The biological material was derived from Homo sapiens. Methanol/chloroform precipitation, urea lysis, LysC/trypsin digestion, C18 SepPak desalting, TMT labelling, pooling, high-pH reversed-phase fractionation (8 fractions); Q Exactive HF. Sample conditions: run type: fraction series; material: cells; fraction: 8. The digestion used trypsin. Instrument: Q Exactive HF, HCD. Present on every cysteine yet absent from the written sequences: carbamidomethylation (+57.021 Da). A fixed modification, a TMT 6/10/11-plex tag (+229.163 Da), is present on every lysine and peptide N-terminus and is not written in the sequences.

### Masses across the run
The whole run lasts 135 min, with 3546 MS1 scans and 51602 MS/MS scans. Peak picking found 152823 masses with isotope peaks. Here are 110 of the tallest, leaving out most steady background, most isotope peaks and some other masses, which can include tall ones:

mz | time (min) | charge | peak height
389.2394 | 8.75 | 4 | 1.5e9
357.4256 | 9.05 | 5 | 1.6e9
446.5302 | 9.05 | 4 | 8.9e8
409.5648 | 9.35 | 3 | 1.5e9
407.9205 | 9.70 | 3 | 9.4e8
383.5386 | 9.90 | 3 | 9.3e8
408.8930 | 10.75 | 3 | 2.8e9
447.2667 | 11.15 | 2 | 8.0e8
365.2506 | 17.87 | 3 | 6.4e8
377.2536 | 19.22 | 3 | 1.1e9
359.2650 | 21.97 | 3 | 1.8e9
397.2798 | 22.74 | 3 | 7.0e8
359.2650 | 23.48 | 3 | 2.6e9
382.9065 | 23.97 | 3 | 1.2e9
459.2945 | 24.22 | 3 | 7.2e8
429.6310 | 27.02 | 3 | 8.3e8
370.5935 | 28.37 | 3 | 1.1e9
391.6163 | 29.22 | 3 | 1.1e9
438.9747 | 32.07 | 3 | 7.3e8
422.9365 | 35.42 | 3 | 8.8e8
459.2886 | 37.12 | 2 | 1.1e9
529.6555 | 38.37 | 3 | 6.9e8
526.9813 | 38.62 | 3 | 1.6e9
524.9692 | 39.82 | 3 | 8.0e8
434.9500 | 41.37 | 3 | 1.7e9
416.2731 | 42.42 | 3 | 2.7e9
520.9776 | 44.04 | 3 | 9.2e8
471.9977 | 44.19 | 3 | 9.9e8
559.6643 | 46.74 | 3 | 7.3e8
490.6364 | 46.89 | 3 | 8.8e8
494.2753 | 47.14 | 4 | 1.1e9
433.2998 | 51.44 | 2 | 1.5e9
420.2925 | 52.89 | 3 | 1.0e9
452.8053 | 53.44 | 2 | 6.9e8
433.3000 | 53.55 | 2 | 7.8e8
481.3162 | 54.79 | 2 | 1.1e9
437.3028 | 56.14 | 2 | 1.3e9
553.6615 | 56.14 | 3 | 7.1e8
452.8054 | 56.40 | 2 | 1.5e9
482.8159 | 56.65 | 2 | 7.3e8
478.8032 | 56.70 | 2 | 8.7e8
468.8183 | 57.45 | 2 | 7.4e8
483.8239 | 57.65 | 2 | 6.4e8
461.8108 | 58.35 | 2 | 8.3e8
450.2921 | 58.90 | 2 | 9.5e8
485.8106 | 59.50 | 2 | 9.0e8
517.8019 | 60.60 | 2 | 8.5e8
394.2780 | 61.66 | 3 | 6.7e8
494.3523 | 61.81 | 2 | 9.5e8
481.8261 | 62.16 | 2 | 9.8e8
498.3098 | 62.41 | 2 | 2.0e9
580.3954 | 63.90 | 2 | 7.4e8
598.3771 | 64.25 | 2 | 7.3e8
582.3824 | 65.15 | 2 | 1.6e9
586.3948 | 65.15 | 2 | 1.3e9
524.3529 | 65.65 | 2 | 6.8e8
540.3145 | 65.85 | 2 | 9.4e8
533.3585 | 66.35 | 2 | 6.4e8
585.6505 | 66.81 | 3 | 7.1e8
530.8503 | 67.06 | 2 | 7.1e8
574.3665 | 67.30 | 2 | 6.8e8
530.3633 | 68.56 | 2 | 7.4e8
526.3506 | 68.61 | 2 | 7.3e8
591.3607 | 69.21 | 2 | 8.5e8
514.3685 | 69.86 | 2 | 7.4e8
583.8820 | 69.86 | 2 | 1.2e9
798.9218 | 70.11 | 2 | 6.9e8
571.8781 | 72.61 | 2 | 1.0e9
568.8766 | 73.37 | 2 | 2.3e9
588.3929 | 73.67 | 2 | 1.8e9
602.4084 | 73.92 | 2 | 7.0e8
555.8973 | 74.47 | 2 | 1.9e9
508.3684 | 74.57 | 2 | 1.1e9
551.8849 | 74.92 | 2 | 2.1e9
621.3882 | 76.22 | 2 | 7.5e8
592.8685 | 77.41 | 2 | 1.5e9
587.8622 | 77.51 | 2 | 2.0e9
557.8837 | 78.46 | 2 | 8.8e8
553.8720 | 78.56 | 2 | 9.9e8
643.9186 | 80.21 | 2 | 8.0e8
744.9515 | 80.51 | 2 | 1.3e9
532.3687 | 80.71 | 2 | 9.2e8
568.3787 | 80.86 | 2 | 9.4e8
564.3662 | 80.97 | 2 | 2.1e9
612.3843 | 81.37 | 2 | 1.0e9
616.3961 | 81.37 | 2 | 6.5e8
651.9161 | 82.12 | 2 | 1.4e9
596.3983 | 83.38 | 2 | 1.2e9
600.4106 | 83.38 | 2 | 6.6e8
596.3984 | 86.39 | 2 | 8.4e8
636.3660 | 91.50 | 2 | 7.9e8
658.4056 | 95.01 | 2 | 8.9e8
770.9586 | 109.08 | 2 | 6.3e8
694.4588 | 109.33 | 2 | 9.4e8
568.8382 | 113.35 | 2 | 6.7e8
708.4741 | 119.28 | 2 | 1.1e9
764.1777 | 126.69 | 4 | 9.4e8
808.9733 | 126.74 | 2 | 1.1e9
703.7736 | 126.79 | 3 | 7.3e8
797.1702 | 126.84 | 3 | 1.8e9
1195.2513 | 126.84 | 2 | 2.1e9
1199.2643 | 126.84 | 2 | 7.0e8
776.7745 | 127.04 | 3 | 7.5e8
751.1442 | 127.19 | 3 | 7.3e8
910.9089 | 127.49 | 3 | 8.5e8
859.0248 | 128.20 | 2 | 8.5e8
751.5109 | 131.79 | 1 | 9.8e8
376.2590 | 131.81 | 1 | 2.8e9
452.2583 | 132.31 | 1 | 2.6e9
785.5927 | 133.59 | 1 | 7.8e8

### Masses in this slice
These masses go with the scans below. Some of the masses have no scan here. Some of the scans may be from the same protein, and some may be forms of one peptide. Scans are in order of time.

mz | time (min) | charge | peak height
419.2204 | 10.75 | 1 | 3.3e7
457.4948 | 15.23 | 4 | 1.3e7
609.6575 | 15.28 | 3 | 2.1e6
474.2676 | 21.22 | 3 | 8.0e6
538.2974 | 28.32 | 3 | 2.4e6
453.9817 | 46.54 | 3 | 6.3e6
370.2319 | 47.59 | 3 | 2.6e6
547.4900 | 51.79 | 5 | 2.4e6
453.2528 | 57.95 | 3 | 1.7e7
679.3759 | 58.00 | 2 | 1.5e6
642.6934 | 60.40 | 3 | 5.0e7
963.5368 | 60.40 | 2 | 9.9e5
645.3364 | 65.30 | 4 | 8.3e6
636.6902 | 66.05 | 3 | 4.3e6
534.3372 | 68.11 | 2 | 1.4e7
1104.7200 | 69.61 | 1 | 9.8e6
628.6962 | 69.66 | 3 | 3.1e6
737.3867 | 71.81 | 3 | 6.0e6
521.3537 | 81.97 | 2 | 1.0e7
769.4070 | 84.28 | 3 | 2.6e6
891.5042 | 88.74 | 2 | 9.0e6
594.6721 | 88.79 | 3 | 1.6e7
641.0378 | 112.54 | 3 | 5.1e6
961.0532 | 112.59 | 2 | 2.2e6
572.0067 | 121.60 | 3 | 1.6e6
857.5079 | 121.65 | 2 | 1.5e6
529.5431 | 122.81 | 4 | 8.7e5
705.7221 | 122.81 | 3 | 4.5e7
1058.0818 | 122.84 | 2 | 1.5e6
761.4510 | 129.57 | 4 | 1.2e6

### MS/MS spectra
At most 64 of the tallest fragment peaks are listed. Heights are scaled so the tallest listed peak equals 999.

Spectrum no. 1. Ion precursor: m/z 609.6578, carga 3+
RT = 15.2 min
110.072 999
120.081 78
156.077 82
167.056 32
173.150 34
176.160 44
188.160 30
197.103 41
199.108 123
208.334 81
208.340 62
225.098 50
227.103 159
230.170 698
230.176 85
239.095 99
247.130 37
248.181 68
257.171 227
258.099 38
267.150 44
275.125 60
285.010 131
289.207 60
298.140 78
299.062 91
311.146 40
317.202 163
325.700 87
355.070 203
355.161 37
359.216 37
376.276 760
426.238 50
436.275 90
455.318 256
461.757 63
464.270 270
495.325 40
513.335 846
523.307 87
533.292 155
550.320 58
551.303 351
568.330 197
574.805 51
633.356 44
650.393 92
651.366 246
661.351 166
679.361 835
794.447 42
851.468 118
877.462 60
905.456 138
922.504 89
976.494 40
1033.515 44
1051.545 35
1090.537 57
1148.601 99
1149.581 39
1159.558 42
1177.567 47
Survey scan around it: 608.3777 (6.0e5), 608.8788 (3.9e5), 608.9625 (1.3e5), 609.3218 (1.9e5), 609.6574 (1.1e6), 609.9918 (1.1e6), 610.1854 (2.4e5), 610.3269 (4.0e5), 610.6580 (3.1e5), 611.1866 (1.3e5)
Sequences that fit:
- SFSQPEAGGSHHK	very strong, 99%
Protein: Heterogeneous nuclear ribonucleoprotein L-like (HNRNPLL, Q8WVV9)
Labelled peaks: 110.072 [imm. H], 120.081 [imm. F], 197.103 [int. SH-CO], 199.108 [int. PE-CO], 225.098 [int. SH], 227.103 [int. PE], 230.170 [cleaved tag], 247.130 [int. HH-CO], 257.171 [y2²⁺], 275.125 [int. HH], 289.207 [a1], 298.140 [int. PEA], 317.202 [b1], 325.700 [y3²⁺], 355.161 [int. QPE], 376.276 [y1], 426.238 [y6²⁺], 436.275 [a2], 461.757 [y7²⁺], 464.270 [b2], 495.325 [y2-H2O], 513.335 [y2], 523.307 [a3], 533.292 [b3-H2O], 551.303 [b3], 574.805 [y9²⁺], 650.393 [y3], 651.366 [a4], 661.351 [b4-H2O], 679.361 [b4], 794.447 [y5], 851.468 [y6], 877.462 [a6], 905.456 [b6], 922.504 [y7], 976.494 [b7], 1033.515 [b8], 1051.545 [y8], 1090.537 [b9], 1148.601 [y9], 1159.558 [b10-H2O], 1177.567 [b10]

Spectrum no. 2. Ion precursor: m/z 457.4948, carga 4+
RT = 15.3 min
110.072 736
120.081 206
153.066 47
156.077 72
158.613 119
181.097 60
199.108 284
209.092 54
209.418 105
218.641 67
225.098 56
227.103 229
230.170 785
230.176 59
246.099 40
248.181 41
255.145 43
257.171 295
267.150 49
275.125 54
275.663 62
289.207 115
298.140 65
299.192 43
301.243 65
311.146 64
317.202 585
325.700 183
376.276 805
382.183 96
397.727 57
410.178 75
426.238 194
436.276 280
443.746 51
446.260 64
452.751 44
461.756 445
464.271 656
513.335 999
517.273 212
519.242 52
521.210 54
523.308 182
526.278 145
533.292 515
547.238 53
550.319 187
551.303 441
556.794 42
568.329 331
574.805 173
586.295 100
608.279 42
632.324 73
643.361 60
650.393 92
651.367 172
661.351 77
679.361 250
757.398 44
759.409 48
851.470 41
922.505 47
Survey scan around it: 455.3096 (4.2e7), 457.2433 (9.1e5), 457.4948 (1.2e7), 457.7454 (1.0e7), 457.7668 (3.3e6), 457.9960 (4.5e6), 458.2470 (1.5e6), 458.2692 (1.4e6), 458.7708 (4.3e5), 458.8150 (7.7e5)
The same neutral mass as scan 1, at another charge and at about the same time. Recurring here: scan 1's y2²⁺, y3, y3²⁺, y6, y6²⁺, y7, y7²⁺ and y9²⁺.
Sequences that fit:
- SFSQPEAGGSHHK	very strong, 99%
Protein: Heterogeneous nuclear ribonucleoprotein L-like (HNRNPLL, Q8WVV9)
Labelled peaks: 110.072 [imm. H], 120.081 [imm. F], 199.108 [int. PE-CO], 209.092 [int. PE-H2O], 225.098 [int. SH], 227.103 [int. PE], 230.170 [cleaved tag], 257.171 [y2²⁺], 275.125 [int. HH], 289.207 [a1], 298.140 [int. PEA], 317.202 [b1], 325.700 [y3²⁺], 376.276 [y1], 397.727 [y5²⁺], 426.238 [y6²⁺], 436.276 [a2], 446.260 [b2-H2O], 452.751 [y7-H2O²⁺], 461.756 [y7²⁺], 464.271 [b2], 513.335 [y2], 517.273 [y8-H2O²⁺], 523.308 [a3], 526.278 [y8²⁺], 533.292 [b3-H2O], 551.303 [b3], 574.805 [y9²⁺], 650.393 [y3], 651.367 [a4], 661.351 [b4-H2O], 679.361 [b4], 851.470 [y6], 922.505 [y7]

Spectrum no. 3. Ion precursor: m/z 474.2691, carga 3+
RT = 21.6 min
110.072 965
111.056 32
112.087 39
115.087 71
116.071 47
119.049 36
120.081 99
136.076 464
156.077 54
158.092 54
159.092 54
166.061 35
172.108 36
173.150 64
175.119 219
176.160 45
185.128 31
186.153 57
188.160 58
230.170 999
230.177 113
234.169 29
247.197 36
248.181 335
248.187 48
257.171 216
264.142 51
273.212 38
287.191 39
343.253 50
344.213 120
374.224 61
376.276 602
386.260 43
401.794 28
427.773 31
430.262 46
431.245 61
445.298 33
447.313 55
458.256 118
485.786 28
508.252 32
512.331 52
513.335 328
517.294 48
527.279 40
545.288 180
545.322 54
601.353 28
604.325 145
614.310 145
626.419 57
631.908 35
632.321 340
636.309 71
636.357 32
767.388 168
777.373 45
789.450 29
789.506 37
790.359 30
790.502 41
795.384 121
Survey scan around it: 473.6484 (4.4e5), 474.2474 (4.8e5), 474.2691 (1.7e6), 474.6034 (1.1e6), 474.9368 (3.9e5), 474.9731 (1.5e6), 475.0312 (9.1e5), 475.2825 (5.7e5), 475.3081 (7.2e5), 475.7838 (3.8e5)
Sequences that fit:
- NNSSYIHK	very strong, 99%
Protein: tRNA wybutosine-synthesizing protein 3 homolog (TYW3, Q6IPR3)
Labelled peaks: 110.072 [imm. H], 136.076 [imm. Y], 230.170 [cleaved tag], 257.171 [y2²⁺], 344.213 [b1], 376.276 [y1], 430.262 [a2], 458.256 [b2], 513.335 [y2], 517.294 [a3], 527.279 [b3-H2O], 545.288 [b3], 604.325 [a4], 614.310 [b4-H2O], 626.419 [y3], 632.321 [b4], 767.388 [a5], 777.373 [b5-H2O], 795.384 [b5]

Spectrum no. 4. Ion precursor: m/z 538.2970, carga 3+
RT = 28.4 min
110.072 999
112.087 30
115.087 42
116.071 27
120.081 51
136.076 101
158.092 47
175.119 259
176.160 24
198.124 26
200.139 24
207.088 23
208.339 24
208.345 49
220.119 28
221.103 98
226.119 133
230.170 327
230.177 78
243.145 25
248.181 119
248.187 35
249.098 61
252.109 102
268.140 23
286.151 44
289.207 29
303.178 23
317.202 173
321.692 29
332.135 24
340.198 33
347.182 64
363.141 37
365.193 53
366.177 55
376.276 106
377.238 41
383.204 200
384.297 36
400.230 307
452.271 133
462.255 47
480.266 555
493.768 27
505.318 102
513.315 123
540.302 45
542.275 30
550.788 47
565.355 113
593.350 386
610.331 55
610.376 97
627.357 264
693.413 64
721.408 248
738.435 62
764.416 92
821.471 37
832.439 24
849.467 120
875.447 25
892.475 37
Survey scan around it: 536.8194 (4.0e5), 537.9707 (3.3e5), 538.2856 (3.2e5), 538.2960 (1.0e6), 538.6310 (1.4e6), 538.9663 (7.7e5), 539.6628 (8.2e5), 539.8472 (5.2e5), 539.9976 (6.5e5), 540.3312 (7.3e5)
Sequences that fit:
- SYLQQHNIPQR	very strong, 99%
Protein: Hepatocyte nuclear factor 1-alpha (HNF1A, P20823)
Labelled peaks: 110.072 [imm. H], 112.087 [imm. R-NH3], 136.076 [imm. Y], 158.092 [y1-NH3], 175.119 [y1], 198.124 [int. PQ-CO], 226.119 [int. PQ], 230.170 [cleaved tag], 252.109 [int. HN], 286.151 [y2-NH3], 289.207 [a1], 303.178 [y2], 317.202 [b1], 365.193 [int. HNI], 383.204 [y3-NH3], 400.230 [y3], 452.271 [a2], 462.255 [b2-H2O], 480.266 [b2], 493.768 [b6²⁺], 513.315 [y4], 542.275 [b7-NH3²⁺], 550.788 [b7²⁺], 565.355 [a3], 593.350 [b3], 610.331 [y5-NH3], 627.357 [y5], 693.413 [a4], 721.408 [b4], 764.416 [y6], 821.471 [a5], 832.439 [b5-NH3], 849.467 [b5], 875.447 [y7-NH3], 892.475 [y7]

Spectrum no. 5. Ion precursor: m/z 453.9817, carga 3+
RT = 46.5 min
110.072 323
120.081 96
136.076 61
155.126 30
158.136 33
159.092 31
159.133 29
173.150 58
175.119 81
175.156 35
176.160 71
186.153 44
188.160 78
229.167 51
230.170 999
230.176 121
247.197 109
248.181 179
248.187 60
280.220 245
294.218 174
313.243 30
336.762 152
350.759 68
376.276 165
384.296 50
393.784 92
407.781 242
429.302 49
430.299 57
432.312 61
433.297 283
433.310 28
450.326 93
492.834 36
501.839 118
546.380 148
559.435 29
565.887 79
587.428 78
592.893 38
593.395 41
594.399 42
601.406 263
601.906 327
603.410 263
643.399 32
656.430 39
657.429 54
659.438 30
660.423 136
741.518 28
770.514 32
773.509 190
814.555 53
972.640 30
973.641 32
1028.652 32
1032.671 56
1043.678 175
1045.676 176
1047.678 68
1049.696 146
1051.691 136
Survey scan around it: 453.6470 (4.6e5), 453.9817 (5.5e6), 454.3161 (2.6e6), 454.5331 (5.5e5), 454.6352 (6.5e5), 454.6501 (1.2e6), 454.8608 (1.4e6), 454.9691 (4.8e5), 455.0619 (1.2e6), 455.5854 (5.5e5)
Sequences that fit:
- VAGKLGK	strong, 85%
Protein: Melanophilin (MLPH, Q9BV36)
Labelled peaks: 230.170 [cleaved tag], 376.276 [y1], 407.781 [b4²⁺], 429.302 [a3], 433.297 [y2], 492.834 [b6²⁺], 546.380 [y3], 814.555 [b4]

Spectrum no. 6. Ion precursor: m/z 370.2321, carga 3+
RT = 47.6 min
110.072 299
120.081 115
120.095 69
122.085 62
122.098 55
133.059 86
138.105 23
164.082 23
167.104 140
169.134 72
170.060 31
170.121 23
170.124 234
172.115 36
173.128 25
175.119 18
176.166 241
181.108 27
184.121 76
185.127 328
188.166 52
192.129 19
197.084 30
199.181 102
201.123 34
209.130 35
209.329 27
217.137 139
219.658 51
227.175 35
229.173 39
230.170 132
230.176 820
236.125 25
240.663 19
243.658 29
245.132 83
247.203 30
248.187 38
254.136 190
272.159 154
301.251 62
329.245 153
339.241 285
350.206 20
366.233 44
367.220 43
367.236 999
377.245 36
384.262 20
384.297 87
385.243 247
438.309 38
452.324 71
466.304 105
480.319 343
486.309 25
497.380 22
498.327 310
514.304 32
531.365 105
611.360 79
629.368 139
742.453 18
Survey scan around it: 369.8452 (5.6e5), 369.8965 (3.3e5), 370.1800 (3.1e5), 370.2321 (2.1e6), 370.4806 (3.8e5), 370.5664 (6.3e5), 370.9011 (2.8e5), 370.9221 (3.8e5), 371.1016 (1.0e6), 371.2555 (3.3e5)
Sequences that fit:
- HLVLNQR	weak, 45%
- HLLRQGR	very weak, 15%
Protein: Uncharacterized protein CFAP92 (CFAP92, Q9ULG3), if the peptide is right
Labelled peaks for the leading candidate: 110.072 [imm. H], 175.119 [y1], 184.121 [b1²⁺], 240.663 [b2²⁺], 339.241 [a1], 367.236 [b1], 452.324 [a2], 480.319 [b2], 629.368 [y5], 742.453 [y6]

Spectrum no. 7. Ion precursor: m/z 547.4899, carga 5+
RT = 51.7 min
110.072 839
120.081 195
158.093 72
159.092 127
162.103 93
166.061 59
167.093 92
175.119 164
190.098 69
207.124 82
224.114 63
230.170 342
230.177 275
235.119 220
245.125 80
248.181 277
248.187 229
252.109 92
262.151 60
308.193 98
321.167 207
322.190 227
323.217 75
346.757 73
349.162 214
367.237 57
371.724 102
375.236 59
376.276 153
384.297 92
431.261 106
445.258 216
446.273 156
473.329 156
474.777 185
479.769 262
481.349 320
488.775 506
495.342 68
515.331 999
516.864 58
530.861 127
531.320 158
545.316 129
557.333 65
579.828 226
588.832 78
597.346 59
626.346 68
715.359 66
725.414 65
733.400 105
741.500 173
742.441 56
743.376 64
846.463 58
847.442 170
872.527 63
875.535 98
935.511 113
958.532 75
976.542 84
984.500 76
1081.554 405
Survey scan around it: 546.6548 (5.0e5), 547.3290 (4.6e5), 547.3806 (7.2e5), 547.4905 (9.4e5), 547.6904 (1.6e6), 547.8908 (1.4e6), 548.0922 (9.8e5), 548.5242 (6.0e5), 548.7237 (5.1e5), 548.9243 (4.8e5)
Sequences that fit:
- RQEVFSLSQPGGHPHNWTAISR	very strong, 99%
Protein: Nucleoporin NDC1 (NDC1, Q9BTX1)
Labelled peaks: 110.072 [imm. H], 120.081 [imm. F], 158.093 [y1-NH3], 159.092 [imm. W], 175.119 [y1], 207.124 [int. HP-CO], 224.114 [int. HN-CO], 230.170 [cleaved tag], 235.119 [int. HP], 245.125 [y2-NH3], 252.109 [int. HN], 262.151 [y2], 322.190 [b3²⁺], 349.162 [int. PHN], 371.724 [b4²⁺], 375.236 [y3], 445.258 [b5²⁺], 446.273 [y4], 479.769 [b6-H2O²⁺], 488.775 [b6²⁺], 545.316 [b7²⁺], 579.828 [b8-H2O²⁺], 588.832 [b8²⁺], 626.346 [b3-NH3], 715.359 [y13²⁺], 725.414 [b4-NH3], 733.400 [y6], 742.441 [b4], 847.442 [y7], 958.532 [b6-H2O], 976.542 [b6], 984.500 [y8], 1081.554 [y9]

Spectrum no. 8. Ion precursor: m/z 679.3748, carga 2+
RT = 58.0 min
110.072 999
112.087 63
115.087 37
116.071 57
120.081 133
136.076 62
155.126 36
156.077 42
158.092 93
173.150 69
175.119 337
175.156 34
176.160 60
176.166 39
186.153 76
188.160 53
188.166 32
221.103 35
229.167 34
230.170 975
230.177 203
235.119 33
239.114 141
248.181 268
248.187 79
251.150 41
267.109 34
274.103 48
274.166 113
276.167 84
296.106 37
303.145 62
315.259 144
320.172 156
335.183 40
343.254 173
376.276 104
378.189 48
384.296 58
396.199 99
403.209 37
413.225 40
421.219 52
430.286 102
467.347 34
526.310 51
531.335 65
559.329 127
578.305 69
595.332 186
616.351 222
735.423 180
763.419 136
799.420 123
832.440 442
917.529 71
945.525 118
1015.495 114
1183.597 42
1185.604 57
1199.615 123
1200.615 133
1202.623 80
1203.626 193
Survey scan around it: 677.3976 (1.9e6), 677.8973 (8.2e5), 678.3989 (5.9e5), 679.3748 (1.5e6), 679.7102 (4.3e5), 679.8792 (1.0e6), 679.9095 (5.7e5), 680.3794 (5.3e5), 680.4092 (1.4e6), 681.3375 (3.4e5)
Sequences that fit:
- LSEGFS[-18.0106]IHTR	strong, 90%
Protein: Proteasome subunit beta type-1 (PSMB1, P20618)
Labelled peaks: 110.072 [imm. H], 112.087 [imm. R-NH3], 120.081 [imm. F], 158.092 [y1-NH3], 175.119 [y1], 221.103 [int. HT-H2O], 230.170 [cleaved tag], 239.114 [int. HT], 251.150 [int. IH], 274.103 [int. SEG], 276.167 [y2], 315.259 [a1], 320.172 [int. S[-18.0106]IH], 343.254 [b1], 396.199 [y3-NH3], 413.225 [y3], 421.219 [int. S[-18.0106]IHT], 430.286 [b2], 526.310 [y4], 531.335 [a3], 559.329 [b3], 578.305 [y5-NH3], 595.332 [y5], 616.351 [b4], 735.423 [a5], 763.419 [b5], 799.420 [y7], 832.440 [b6], 917.529 [a7], 945.525 [b7], 1015.495 [y9]

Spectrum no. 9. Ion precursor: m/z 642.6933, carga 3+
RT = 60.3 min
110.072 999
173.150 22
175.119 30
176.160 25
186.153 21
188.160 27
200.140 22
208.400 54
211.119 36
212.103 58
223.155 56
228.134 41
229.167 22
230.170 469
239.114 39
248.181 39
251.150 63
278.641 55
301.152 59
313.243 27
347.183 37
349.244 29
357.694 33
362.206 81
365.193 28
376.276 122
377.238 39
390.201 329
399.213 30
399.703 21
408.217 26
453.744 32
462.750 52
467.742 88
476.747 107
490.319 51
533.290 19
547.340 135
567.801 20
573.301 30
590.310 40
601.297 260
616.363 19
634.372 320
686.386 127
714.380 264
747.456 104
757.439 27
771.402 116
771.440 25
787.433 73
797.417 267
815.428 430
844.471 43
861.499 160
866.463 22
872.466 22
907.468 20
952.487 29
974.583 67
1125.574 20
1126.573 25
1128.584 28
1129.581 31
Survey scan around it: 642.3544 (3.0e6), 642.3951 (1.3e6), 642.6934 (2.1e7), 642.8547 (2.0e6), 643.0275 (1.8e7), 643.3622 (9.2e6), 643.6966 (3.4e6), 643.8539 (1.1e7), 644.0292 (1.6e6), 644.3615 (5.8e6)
Sequences that fit:
- CPNLTHLNLSGNK	very strong, 99%
Protein: Acidic leucine-rich nuclear phosphoprotein 32 family member A (ANP32A, P39687)
Labelled peaks: 110.072 [imm. H], 200.140 [int. NL-CO], 211.119 [int. TH-CO], 212.103 [int. PN], 223.155 [int. HL-CO], 228.134 [int. NL], 230.170 [cleaved tag], 239.114 [int. TH], 251.150 [int. HL], 362.206 [a1], 365.193 [int. HLN], 376.276 [y1], 390.201 [b1], 467.742 [b6-H2O²⁺], 476.747 [b6²⁺], 490.319 [y2], 533.290 [b7²⁺], 547.340 [y3], 573.301 [a3], 590.310 [b8²⁺], 601.297 [b3], 616.363 [y4-H2O], 634.372 [y4], 686.386 [a4], 714.380 [b4], 747.456 [y5], 787.433 [a5], 797.417 [b5-H2O], 815.428 [b5], 844.471 [y6-NH3], 861.499 [y6], 952.487 [b6], 974.583 [y7]

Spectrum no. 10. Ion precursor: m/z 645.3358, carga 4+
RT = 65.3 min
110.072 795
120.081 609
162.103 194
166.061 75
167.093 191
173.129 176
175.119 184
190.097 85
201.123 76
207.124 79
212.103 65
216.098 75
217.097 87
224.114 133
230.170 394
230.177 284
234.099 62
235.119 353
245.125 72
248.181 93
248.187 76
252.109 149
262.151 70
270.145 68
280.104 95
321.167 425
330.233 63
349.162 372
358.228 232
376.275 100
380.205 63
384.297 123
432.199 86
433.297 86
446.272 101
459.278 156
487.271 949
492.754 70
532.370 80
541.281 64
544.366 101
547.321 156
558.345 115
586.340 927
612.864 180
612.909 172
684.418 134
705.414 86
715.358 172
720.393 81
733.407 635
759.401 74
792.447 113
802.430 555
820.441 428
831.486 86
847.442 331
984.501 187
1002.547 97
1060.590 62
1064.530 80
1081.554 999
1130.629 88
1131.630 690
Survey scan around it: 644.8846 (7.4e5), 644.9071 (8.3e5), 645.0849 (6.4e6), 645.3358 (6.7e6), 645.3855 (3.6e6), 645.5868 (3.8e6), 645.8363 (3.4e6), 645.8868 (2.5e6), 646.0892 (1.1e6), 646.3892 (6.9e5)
Sequences that fit:
- QEVFSLSQPGGHPHNWTAISR isolated at M+1	very strong, 99%
Protein: Nucleoporin NDC1 (NDC1, Q9BTX1)
Labelled peaks: 110.072 [imm. H], 120.081 [imm. F], 173.129 [int. SL-CO], 175.119 [y1], 201.123 [int. SL], 207.124 [int. HP-CO], 212.103 [int. PGG], 216.098 [int. SQ], 224.114 [int. HN-CO], 230.170 [cleaved tag], 235.119 [int. HP], 245.125 [y2-NH3], 252.109 [int. HN], 262.151 [y2], 330.233 [a1], 349.162 [int. PHN], 358.228 [b1], 446.272 [y4], 459.278 [a2], 487.271 [b2], 492.754 [y8²⁺], 541.281 [y9²⁺], 547.321 [y5], 558.345 [a3], 586.340 [b3], 705.414 [a4], 715.358 [y13²⁺], 733.407 [b4], 792.447 [a5], 802.430 [b5-H2O], 820.441 [b5], 847.442 [y7], 984.501 [y8], 1002.547 [b7-H2O], 1064.530 [y9-NH3], 1081.554 [y9]

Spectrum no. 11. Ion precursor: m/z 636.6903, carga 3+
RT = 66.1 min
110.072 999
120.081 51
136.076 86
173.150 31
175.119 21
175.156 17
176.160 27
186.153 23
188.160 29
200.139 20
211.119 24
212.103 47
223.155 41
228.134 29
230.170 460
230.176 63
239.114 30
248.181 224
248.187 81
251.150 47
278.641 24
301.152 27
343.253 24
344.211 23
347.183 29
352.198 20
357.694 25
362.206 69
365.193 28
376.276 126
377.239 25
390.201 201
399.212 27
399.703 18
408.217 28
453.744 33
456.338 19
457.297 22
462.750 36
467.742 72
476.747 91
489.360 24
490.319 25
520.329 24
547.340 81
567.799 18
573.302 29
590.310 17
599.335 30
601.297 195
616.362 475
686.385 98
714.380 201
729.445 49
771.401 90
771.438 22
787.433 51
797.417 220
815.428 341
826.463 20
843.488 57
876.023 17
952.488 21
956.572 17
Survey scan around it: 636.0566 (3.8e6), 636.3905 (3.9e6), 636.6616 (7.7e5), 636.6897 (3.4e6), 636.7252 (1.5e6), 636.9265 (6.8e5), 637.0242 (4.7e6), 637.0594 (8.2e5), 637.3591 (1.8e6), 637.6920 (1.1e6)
Compared with scan 9, this peptide measures about 18.01 Da lighter. Shared peaks include that scan's b4, b5, b6, b6²⁺, b8²⁺, y1, y2 and y3. Moved by the same mass: that scan's y4 to 616.362, y5 to 729.445, y6 to 843.488, y7 to 956.572.
Sequences that fit:
- CPNLTHLNLS[-18.0106]GNK	strong, 90%
Protein: Acidic leucine-rich nuclear phosphoprotein 32 family member A (ANP32A, P39687)
Labelled peaks: 110.072 [imm. H], 200.139 [int. NL-CO], 211.119 [int. TH-CO], 212.103 [int. PN], 223.155 [int. HL-CO], 228.134 [int. NL], 230.170 [cleaved tag], 239.114 [int. TH], 251.150 [int. HL], 352.198 [int. LTH], 362.206 [a1], 365.193 [int. HLN], 376.276 [y1], 390.201 [b1], 467.742 [b6-H2O²⁺], 476.747 [b6²⁺], 490.319 [y2], 547.340 [y3], 573.302 [a3], 590.310 [b8²⁺], 599.335 [y4-NH3], 601.297 [b3], 616.362 [y4], 686.385 [a4], 714.380 [b4], 729.445 [y5], 787.433 [a5], 797.417 [b5-H2O], 815.428 [b5], 826.463 [y6-NH3], 843.488 [y6], 952.488 [b6], 956.572 [y7]

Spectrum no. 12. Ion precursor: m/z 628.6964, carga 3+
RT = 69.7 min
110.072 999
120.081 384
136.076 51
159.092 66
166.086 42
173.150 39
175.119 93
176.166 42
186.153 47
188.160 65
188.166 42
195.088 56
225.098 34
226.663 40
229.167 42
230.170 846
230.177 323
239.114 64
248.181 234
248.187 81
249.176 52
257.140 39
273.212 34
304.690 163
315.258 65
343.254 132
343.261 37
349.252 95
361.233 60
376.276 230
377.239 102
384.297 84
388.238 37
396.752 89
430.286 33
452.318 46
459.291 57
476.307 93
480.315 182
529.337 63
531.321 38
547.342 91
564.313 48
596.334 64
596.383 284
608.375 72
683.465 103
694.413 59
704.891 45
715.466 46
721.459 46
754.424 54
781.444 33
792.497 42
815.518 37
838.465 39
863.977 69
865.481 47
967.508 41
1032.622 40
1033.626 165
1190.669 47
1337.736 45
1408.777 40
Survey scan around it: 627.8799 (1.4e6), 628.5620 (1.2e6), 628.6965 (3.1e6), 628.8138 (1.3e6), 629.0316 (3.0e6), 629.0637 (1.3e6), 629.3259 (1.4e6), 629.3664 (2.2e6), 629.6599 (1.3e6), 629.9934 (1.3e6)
Sequences that fit:
- FVAFSGEGQSLRK	very strong, 99%
Protein: Ubiquitin recognition factor in ER-associated degradation protein 1 (UFD1, Q92890)
Labelled peaks: 120.081 [imm. F], 230.170 [cleaved tag], 376.276 [y1], 377.239 [b1], 459.291 [y6²⁺], 476.307 [b2], 529.337 [b3-H2O], 547.342 [b3], 694.413 [b4], 704.891 [y11²⁺], 715.466 [y4-NH3], 754.424 [y12²⁺], 781.444 [b5], 838.465 [b6], 967.508 [b7], 1190.669 [y9], 1337.736 [y10], 1408.777 [y11]

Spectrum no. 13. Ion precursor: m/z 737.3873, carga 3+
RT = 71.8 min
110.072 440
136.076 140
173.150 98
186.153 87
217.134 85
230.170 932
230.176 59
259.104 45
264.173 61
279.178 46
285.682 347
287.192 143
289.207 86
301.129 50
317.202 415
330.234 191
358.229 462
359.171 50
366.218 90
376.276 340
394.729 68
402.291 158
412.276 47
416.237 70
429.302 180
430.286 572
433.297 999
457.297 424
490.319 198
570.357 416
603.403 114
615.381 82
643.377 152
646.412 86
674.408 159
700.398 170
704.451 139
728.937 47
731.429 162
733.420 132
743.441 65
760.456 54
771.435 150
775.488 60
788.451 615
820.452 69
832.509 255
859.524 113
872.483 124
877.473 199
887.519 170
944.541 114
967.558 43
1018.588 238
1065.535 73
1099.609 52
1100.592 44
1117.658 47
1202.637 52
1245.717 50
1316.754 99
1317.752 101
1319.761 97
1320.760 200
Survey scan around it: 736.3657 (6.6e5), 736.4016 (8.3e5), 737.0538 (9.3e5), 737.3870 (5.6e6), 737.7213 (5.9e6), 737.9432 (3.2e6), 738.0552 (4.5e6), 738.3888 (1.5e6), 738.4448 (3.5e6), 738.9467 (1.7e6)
Sequences that fit:
- SLPFGGVGNSGMGSYHGK	very strong, 99%
Protein: Aldehyde dehydrogenase, dimeric NADP-preferring (ALDH3A1, P30838)
Labelled peaks: 110.072 [imm. H], 136.076 [imm. Y], 230.170 [cleaved tag], 259.104 [int. GNS], 285.682 [y3²⁺], 289.207 [a1], 301.129 [int. YH], 317.202 [b1], 359.171 [int. PFGG], 376.276 [y1], 402.291 [a2], 412.276 [b2-H2O], 430.286 [b2], 433.297 [y2], 570.357 [y3], 646.412 [a4], 674.408 [b4], 731.429 [b5], 733.420 [y4], 760.456 [a6], 788.451 [b6], 820.452 [y5], 859.524 [a7], 877.473 [y6], 887.519 [b7], 944.541 [b8], 1065.535 [y8], 1202.637 [b11]

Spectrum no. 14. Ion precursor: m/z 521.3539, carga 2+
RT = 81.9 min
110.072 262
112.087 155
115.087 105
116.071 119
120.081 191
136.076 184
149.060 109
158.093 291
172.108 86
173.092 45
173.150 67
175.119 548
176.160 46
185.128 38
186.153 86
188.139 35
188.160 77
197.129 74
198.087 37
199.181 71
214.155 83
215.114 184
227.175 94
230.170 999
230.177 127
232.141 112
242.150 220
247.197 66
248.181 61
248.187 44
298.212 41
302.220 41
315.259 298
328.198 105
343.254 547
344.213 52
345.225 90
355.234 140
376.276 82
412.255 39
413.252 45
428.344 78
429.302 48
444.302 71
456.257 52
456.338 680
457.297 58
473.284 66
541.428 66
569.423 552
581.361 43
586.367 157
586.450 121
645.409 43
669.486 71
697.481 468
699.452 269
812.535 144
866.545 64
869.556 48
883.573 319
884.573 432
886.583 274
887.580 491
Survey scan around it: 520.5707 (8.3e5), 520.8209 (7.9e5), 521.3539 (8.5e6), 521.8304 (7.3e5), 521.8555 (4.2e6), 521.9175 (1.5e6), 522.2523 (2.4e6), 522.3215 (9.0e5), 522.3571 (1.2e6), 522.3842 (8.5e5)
Sequences that fit:
- LILQIGR	very strong, 99%
Protein: UDP-N-acetylglucosamine transferase subunit ALG13 (ALG13, Q9NP73)
Labelled peaks: 112.087 [imm. R-NH3], 158.093 [y1-NH3], 175.119 [y1], 199.181 [int. IL-CO], 214.155 [int. LQ-CO], 215.114 [y2-NH3], 227.175 [int. IL], 230.170 [cleaved tag], 232.141 [y2], 242.150 [int. LQ], 315.259 [a1], 328.198 [y3-NH3], 343.254 [b1], 345.225 [y3], 355.234 [int. ILQ], 412.255 [int. LQIG], 428.344 [a2], 456.257 [y4-NH3], 456.338 [b2], 473.284 [y4], 541.428 [a3], 569.423 [b3], 586.367 [y5], 669.486 [a4], 697.481 [b4], 699.452 [y6]

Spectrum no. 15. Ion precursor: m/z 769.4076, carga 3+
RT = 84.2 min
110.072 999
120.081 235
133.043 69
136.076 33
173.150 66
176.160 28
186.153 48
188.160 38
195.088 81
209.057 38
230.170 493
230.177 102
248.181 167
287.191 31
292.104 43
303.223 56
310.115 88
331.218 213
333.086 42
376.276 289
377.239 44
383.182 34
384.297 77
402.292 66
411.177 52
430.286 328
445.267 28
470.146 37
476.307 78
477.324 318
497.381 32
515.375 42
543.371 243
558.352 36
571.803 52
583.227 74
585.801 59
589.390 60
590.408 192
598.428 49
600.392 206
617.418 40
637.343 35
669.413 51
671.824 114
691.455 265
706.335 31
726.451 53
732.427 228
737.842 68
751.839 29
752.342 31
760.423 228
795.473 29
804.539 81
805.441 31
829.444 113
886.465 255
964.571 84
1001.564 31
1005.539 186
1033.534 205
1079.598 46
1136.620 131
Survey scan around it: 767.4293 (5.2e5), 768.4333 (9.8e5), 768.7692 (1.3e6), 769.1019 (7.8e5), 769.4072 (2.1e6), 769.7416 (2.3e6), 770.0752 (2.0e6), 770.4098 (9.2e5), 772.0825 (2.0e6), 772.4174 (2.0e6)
Sequences that fit:
- TVIGCS[-18.0106]GFHGDCLTLTK	strong, 90%
Protein: Proteasome subunit beta type-1 (PSMB1, P20618)
Labelled peaks: 110.072 [imm. H], 120.081 [imm. F], 133.043 [imm. C(cam)], 195.088 [int. HG], 230.170 [cleaved tag], 287.191 [y3-NH3²⁺], 303.223 [a1], 310.115 [int. HGD], 331.218 [b1], 333.086 [int. GDC], 376.276 [y1], 402.292 [a2], 411.177 [int. S[-18.0106]GFH], 430.286 [b2], 470.146 [int. HGDC], 477.324 [y2], 515.375 [a3], 543.371 [b3], 585.801 [b9²⁺], 590.408 [y3], 600.392 [b4], 637.343 [y9²⁺], 671.824 [b11²⁺], 691.455 [y4], 732.427 [a5], 751.839 [b12²⁺], 752.342 [b12²⁺ 13C], 760.423 [b5], 804.539 [y5], 829.444 [b6], 886.465 [b7], 964.571 [y6], 1005.539 [a8], 1033.534 [b8], 1079.598 [y7], 1136.620 [y8]

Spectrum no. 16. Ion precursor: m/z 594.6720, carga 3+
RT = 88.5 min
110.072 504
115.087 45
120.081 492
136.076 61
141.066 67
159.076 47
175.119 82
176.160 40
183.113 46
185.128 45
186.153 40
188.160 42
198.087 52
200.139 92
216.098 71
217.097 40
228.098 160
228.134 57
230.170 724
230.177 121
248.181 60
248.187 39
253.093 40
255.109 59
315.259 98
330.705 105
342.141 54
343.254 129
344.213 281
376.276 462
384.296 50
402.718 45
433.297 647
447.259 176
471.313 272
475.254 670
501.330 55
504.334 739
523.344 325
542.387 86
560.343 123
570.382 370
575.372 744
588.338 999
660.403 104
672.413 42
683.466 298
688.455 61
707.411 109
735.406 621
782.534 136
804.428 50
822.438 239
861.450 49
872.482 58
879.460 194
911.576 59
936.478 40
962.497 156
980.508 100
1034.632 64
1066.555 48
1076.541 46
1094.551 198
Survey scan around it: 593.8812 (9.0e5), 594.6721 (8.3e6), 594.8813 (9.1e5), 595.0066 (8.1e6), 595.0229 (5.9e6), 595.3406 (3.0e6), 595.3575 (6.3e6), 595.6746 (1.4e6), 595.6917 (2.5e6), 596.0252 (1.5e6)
Sequences that fit:
- NMLFSGTNIAAGK	very strong, 99%
Protein: Sarcoplasmic/endoplasmic reticulum calcium ATPase 2 (ATP2A2, P16615) (or a close relative)
Labelled peaks: 120.081 [imm. F], 141.066 [int. GT-H2O], 159.076 [int. GT], 185.128 [int. IA], 198.087 [int. TN-H2O], 200.139 [int. NI-CO], 216.098 [int. TN], 228.134 [int. NI], 230.170 [cleaved tag], 344.213 [b1], 376.276 [y1], 433.297 [y2], 447.259 [a2], 475.254 [b2], 504.334 [y3], 560.343 [a3], 575.372 [y4], 588.338 [b3], 688.455 [y5], 707.411 [a4], 735.406 [b4], 804.428 [b5-H2O], 822.438 [b5], 861.450 [b6-H2O], 879.460 [b6], 962.497 [b7-H2O], 980.508 [b7], 1066.555 [a8], 1076.541 [b8-H2O], 1094.551 [b8]
Likely co-fragmented peptide: IQVLVEPDHFK, charge 3, m/z 595.02; its peaks: 471.313 [b2], 523.344 [y2], 570.382 [b3], 660.403 [y3], 683.466 [b4], 782.534 [b5], 872.482 [y5], 911.576 [b6]

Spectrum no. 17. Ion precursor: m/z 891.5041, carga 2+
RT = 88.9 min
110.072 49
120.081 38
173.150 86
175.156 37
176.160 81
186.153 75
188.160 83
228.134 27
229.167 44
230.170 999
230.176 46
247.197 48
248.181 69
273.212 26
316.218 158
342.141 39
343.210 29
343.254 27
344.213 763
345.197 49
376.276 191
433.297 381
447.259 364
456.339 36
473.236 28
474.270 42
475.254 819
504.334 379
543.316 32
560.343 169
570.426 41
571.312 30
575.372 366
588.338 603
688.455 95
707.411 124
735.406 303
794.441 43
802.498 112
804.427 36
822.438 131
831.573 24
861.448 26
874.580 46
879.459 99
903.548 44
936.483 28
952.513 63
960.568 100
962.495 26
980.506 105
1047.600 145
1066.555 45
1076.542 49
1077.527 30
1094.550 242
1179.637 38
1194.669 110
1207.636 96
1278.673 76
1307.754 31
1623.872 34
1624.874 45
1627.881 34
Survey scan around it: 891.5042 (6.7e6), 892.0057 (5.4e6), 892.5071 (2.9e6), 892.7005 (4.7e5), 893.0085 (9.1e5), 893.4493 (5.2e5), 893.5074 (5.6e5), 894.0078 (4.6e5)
The same neutral mass as scan 16, at another charge and at about the same time. Recurring here: that scan's b6, b7, b8, y1, y2, y3, y4 and y5.
Sequences that fit:
- NMLFSGTNIAAGK	very strong, 99%
Protein: Sarcoplasmic/endoplasmic reticulum calcium ATPase 2 (ATP2A2, P16615) (or a close relative)
Labelled peaks: 120.081 [imm. F], 228.134 [int. NI], 230.170 [cleaved tag], 316.218 [a1], 344.213 [b1], 376.276 [y1], 433.297 [y2], 447.259 [a2], 475.254 [b2], 504.334 [y3], 560.343 [a3], 571.312 [b3-NH3], 575.372 [y4], 588.338 [b3], 688.455 [y5], 707.411 [a4], 735.406 [b4], 794.441 [a5], 802.498 [y6], 804.427 [b5-H2O], 822.438 [b5], 861.448 [b6-H2O], 879.459 [b6], 903.548 [y7], 952.513 [a7], 960.568 [y8], 962.495 [b7-H2O], 980.506 [b7], 1047.600 [y9], 1066.555 [a8], 1076.542 [b8-H2O], 1077.527 [b8-NH3], 1094.550 [b8], 1179.637 [a9], 1194.669 [y10], 1207.636 [b9], 1278.673 [b10], 1307.754 [y11]

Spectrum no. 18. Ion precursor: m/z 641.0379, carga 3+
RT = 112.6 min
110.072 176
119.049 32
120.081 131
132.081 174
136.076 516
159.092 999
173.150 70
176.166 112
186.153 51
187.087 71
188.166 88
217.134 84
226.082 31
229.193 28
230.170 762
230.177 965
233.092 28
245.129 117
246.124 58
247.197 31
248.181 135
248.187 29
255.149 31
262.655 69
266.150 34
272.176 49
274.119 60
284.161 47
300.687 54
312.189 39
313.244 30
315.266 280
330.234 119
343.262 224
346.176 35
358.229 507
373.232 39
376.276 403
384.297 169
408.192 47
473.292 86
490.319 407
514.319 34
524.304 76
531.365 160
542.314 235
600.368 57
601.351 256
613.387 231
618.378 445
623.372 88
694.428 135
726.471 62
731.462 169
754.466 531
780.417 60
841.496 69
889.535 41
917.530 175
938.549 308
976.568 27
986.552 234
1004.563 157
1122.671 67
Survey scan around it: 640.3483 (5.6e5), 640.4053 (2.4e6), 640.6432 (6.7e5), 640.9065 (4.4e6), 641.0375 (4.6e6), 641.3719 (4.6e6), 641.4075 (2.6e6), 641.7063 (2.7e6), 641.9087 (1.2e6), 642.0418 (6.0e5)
Sequences that fit:
- QPSVIYSWIQNK	very strong, 99%
Protein: Nucleoporin NDC1 (NDC1, Q9BTX1)
Labelled peaks: 136.076 [imm. Y], 159.092 [imm. W], 230.170 [cleaved tag], 246.124 [int. SW-CO], 266.150 [int. PSV-H2O], 274.119 [int. SW], 284.161 [int. PSV], 330.234 [a1], 358.229 [b1], 376.276 [y1], 473.292 [y2-NH3], 490.319 [y2], 514.319 [a3], 524.304 [b3-H2O], 542.314 [b3], 600.368 [y3-H2O], 601.351 [y3-NH3], 618.378 [y3], 623.372 [b4-H2O], 726.471 [a5], 731.462 [y4], 754.466 [b5], 889.535 [a6], 917.530 [b6], 976.568 [a7], 986.552 [b7-H2O], 1004.563 [b7]

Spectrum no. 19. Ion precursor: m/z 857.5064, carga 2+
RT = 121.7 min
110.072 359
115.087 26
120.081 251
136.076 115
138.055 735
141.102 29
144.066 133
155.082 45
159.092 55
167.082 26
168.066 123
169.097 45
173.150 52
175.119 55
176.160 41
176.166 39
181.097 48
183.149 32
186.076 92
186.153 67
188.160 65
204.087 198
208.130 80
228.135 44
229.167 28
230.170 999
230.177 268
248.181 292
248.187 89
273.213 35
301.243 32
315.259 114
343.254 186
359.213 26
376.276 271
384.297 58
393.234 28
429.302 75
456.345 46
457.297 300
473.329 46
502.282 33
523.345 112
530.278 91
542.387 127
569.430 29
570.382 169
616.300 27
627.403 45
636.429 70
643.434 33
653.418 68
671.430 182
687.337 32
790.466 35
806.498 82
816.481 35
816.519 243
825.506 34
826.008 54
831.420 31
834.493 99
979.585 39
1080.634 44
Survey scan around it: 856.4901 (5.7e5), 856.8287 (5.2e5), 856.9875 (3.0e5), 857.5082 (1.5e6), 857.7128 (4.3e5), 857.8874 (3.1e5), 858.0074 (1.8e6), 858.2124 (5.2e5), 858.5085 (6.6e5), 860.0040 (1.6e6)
Sequences that fit:
- LNITYPM[+15.9949]LFK	very strong, 99%
Protein: Ubiquitin recognition factor in ER-associated degradation protein 1 (UFD1, Q92890)
Labelled peaks: 120.081 [imm. F], 136.076 [imm. Y], 230.170 [cleaved tag], 315.259 [a1], 343.254 [b1], 376.276 [y1], 429.302 [a2], 457.297 [b2], 523.345 [y2], 542.387 [a3], 570.382 [b3], 636.429 [y3], 643.434 [a4], 653.418 [b4-H2O], 671.430 [b4], 806.498 [a5], 816.481 [b5-H2O], 816.519 [y5-CH4SO], 825.506 [p-CH4SO²⁺], 826.008 [p-CH4SO²⁺ 13C], 834.493 [b5], 979.585 [y6-CH4SO], 1080.634 [y7-CH4SO]

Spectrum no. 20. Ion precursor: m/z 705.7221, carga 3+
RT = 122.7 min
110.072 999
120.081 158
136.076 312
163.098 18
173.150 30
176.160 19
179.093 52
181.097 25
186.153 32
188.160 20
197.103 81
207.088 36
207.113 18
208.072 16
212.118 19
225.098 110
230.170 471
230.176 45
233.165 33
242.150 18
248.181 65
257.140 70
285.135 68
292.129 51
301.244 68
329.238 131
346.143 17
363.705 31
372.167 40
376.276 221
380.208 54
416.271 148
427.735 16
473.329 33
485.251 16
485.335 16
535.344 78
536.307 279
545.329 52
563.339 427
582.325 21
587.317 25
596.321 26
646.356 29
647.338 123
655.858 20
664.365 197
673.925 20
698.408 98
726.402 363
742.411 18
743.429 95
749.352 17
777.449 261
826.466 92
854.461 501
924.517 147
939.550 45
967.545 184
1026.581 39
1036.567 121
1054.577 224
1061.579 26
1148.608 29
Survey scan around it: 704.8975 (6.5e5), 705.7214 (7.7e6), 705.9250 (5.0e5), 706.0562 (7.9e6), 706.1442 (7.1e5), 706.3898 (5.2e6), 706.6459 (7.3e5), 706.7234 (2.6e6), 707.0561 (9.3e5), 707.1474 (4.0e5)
Sequences that fit:
- VSFYQLSHFLQCK	very strong, 99%
Protein: Sarcoplasmic/endoplasmic reticulum calcium ATPase 2 (ATP2A2, P16615)
Labelled peaks: 110.072 [imm. H], 120.081 [imm. F], 136.076 [imm. Y], 197.103 [int. SH-CO], 207.088 [int. SH-H2O], 225.098 [int. SH], 230.170 [cleaved tag], 242.150 [int. QL], 257.140 [int. HF-CO], 285.135 [int. HF], 292.129 [int. YQ], 301.244 [a1], 329.238 [b1], 372.167 [int. SHF], 376.276 [y1], 416.271 [b2], 485.251 [int. LSHF], 535.344 [a3], 536.307 [y2], 545.329 [b3-H2O], 563.339 [b3], 587.317 [b8-H2O²⁺], 596.321 [b8²⁺], 646.356 [y3-H2O], 647.338 [y3-NH3], 664.365 [y3], 698.408 [a4], 726.402 [b4], 777.449 [y4], 826.466 [a5], 854.461 [b5], 924.517 [y5], 939.550 [a6], 967.545 [b6], 1026.581 [a7], 1036.567 [b7-H2O], 1054.577 [b7], 1061.579 [y6], 1148.608 [y7]

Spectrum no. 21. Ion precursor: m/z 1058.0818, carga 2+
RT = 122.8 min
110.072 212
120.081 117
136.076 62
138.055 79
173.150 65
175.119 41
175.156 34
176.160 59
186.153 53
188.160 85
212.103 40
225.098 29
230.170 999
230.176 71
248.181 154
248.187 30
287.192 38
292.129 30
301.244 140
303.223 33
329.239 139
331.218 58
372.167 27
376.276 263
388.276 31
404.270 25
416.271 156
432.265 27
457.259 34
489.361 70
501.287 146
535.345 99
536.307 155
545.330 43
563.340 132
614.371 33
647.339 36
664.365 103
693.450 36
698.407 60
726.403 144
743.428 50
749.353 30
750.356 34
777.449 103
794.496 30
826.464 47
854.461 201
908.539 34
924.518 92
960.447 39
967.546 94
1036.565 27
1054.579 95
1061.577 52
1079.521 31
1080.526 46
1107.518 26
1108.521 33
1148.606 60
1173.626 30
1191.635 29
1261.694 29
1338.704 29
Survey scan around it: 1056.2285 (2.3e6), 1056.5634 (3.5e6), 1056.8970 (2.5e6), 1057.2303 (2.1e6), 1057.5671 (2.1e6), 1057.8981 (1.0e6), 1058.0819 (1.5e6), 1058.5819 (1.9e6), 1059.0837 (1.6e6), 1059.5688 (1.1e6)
The same neutral mass as scan 20, in a different charge state and at about the same time. The peaks in common include scan 20's b7, y1, y2, y3, y4, y5, y6 and y7.
Sequences that fit:
- VSFYQLSHFLQCK	very strong, 99%
Protein: Sarcoplasmic/endoplasmic reticulum calcium ATPase 2 (ATP2A2, P16615)
Labelled peaks: 110.072 [imm. H], 120.081 [imm. F], 136.076 [imm. Y], 225.098 [int. SH], 230.170 [cleaved tag], 292.129 [int. YQ], 301.244 [a1], 329.239 [b1], 372.167 [int. SHF], 376.276 [y1], 388.276 [a2], 416.271 [b2], 535.345 [a3], 536.307 [y2], 545.330 [b3-H2O], 563.340 [b3], 647.339 [y3-NH3], 664.365 [y3], 698.407 [a4], 726.403 [b4], 777.449 [y4], 826.464 [a5], 854.461 [b5], 924.518 [y5], 967.546 [b6], 1036.565 [b7-H2O], 1054.579 [b7], 1061.577 [y6], 1148.606 [y7], 1173.626 [b8-H2O], 1191.635 [b8], 1261.694 [y8], 1338.704 [b9]

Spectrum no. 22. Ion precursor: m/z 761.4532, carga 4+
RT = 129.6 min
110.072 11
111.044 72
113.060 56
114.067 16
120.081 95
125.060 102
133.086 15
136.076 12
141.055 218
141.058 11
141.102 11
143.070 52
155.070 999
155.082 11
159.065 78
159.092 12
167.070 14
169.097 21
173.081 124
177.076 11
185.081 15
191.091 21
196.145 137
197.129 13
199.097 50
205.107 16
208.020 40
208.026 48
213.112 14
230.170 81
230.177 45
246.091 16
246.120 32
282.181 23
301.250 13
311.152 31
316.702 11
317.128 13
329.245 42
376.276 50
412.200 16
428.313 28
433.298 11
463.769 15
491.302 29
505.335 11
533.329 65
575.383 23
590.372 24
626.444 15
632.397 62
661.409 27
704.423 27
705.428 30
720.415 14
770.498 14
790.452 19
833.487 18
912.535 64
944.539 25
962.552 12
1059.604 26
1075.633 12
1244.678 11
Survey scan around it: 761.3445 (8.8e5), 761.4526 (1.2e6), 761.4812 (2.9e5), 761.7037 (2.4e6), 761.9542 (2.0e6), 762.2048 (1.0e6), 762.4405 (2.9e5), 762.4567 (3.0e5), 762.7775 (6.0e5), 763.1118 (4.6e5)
Sequences that fit:
- FGVVQTTLPAILNTLLTLQEAVDK	strong, 90%
Protein: Nucleoporin NDC1 (NDC1, Q9BTX1)
Labelled peaks: 120.081 [imm. F], 230.170 [cleaved tag], 376.276 [y1], 491.302 [y2], 505.335 [a3], 533.329 [b3], 590.372 [y3], 632.397 [b4], 661.409 [y4], 790.452 [y5], 944.539 [b7-H2O], 962.552 [b7], 1075.633 [b8]

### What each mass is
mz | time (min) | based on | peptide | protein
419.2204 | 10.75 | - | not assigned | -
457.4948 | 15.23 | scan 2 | SFSQPEAGGSHHK | HNRNPLL
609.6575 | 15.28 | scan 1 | SFSQPEAGGSHHK | HNRNPLL
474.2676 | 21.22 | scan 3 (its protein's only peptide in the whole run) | NNSSYIHK | TYW3 (rests on one peptide)
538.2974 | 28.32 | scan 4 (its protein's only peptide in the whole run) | SYLQQHNIPQR | HNF1A (rests on one peptide)
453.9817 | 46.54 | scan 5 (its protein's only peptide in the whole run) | VAGKLGK | MLPH (rests on one peptide)
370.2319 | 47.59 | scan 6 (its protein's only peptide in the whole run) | HLVLNQR (only a guess) | CFAP92, if the peptide is right (rests on one peptide)
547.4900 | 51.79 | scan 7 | RQEVFSLSQPGGHPHNWTAISR | NDC1
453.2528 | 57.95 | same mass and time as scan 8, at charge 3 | LSEGFS[-18.0106]IHTR | PSMB1
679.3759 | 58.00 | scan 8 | LSEGFS[-18.0106]IHTR | PSMB1
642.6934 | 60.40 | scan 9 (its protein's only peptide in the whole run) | CPNLTHLNLSGNK | ANP32A (rests on one peptide)
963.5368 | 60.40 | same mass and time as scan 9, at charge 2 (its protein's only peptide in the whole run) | CPNLTHLNLSGNK | ANP32A (rests on one peptide)
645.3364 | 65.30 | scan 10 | QEVFSLSQPGGHPHNWTAISR isolated at M+1 | NDC1
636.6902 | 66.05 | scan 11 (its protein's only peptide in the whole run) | CPNLTHLNLS[-18.0106]GNK | ANP32A (rests on one peptide)
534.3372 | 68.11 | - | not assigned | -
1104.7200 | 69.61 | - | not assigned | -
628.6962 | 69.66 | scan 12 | FVAFSGEGQSLRK | UFD1
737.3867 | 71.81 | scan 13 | SLPFGGVGNSGMGSYHGK | ALDH3A1
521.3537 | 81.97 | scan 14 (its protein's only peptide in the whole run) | LILQIGR | ALG13 (rests on one peptide)
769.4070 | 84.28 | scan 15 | TVIGCS[-18.0106]GFHGDCLTLTK | PSMB1
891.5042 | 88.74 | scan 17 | NMLFSGTNIAAGK | ATP2A2 (or a close relative)
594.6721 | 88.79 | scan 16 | NMLFSGTNIAAGK | ATP2A2 (or a close relative)
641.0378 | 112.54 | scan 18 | QPSVIYSWIQNK | NDC1
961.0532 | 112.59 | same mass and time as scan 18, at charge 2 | QPSVIYSWIQNK | NDC1
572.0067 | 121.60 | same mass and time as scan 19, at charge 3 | LNITYPM[+15.9949]LFK | UFD1
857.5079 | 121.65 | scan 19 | LNITYPM[+15.9949]LFK | UFD1
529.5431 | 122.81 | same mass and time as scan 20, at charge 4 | VSFYQLSHFLQCK | ATP2A2
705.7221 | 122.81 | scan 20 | VSFYQLSHFLQCK | ATP2A2
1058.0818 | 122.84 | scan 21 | VSFYQLSHFLQCK | ATP2A2
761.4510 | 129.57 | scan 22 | FGVVQTTLPAILNTLLTLQEAVDK | NDC1

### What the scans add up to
- Scans 7, 10, 18 and 22: 4 peptides of Nucleoporin NDC1 (NDC1, Q9BTX1). These scans cover residues 346-367, 514-525 and 581-604 of its 674 residues.
- Scans 8 and 15: 2 peptides of Proteasome subunit beta type-1 (PSMB1, P20618). These scans cover residues 57-66 and 78-94 of its 241 residues.
- Scans 12 and 19: 2 peptides of Ubiquitin recognition factor in ER-associated degradation protein 1 (UFD1, Q92890). These scans cover residues 59-68 and 290-302 of its 307 residues.
- Scans 16, 17, 20 and 21: 2 peptides of Sarcoplasmic/endoplasmic reticulum calcium ATPase 2 (ATP2A2, P16615). These scans cover residues 206-218 and 864-876 of its 1042 residues. 1 of the peptides could also come from a close relative.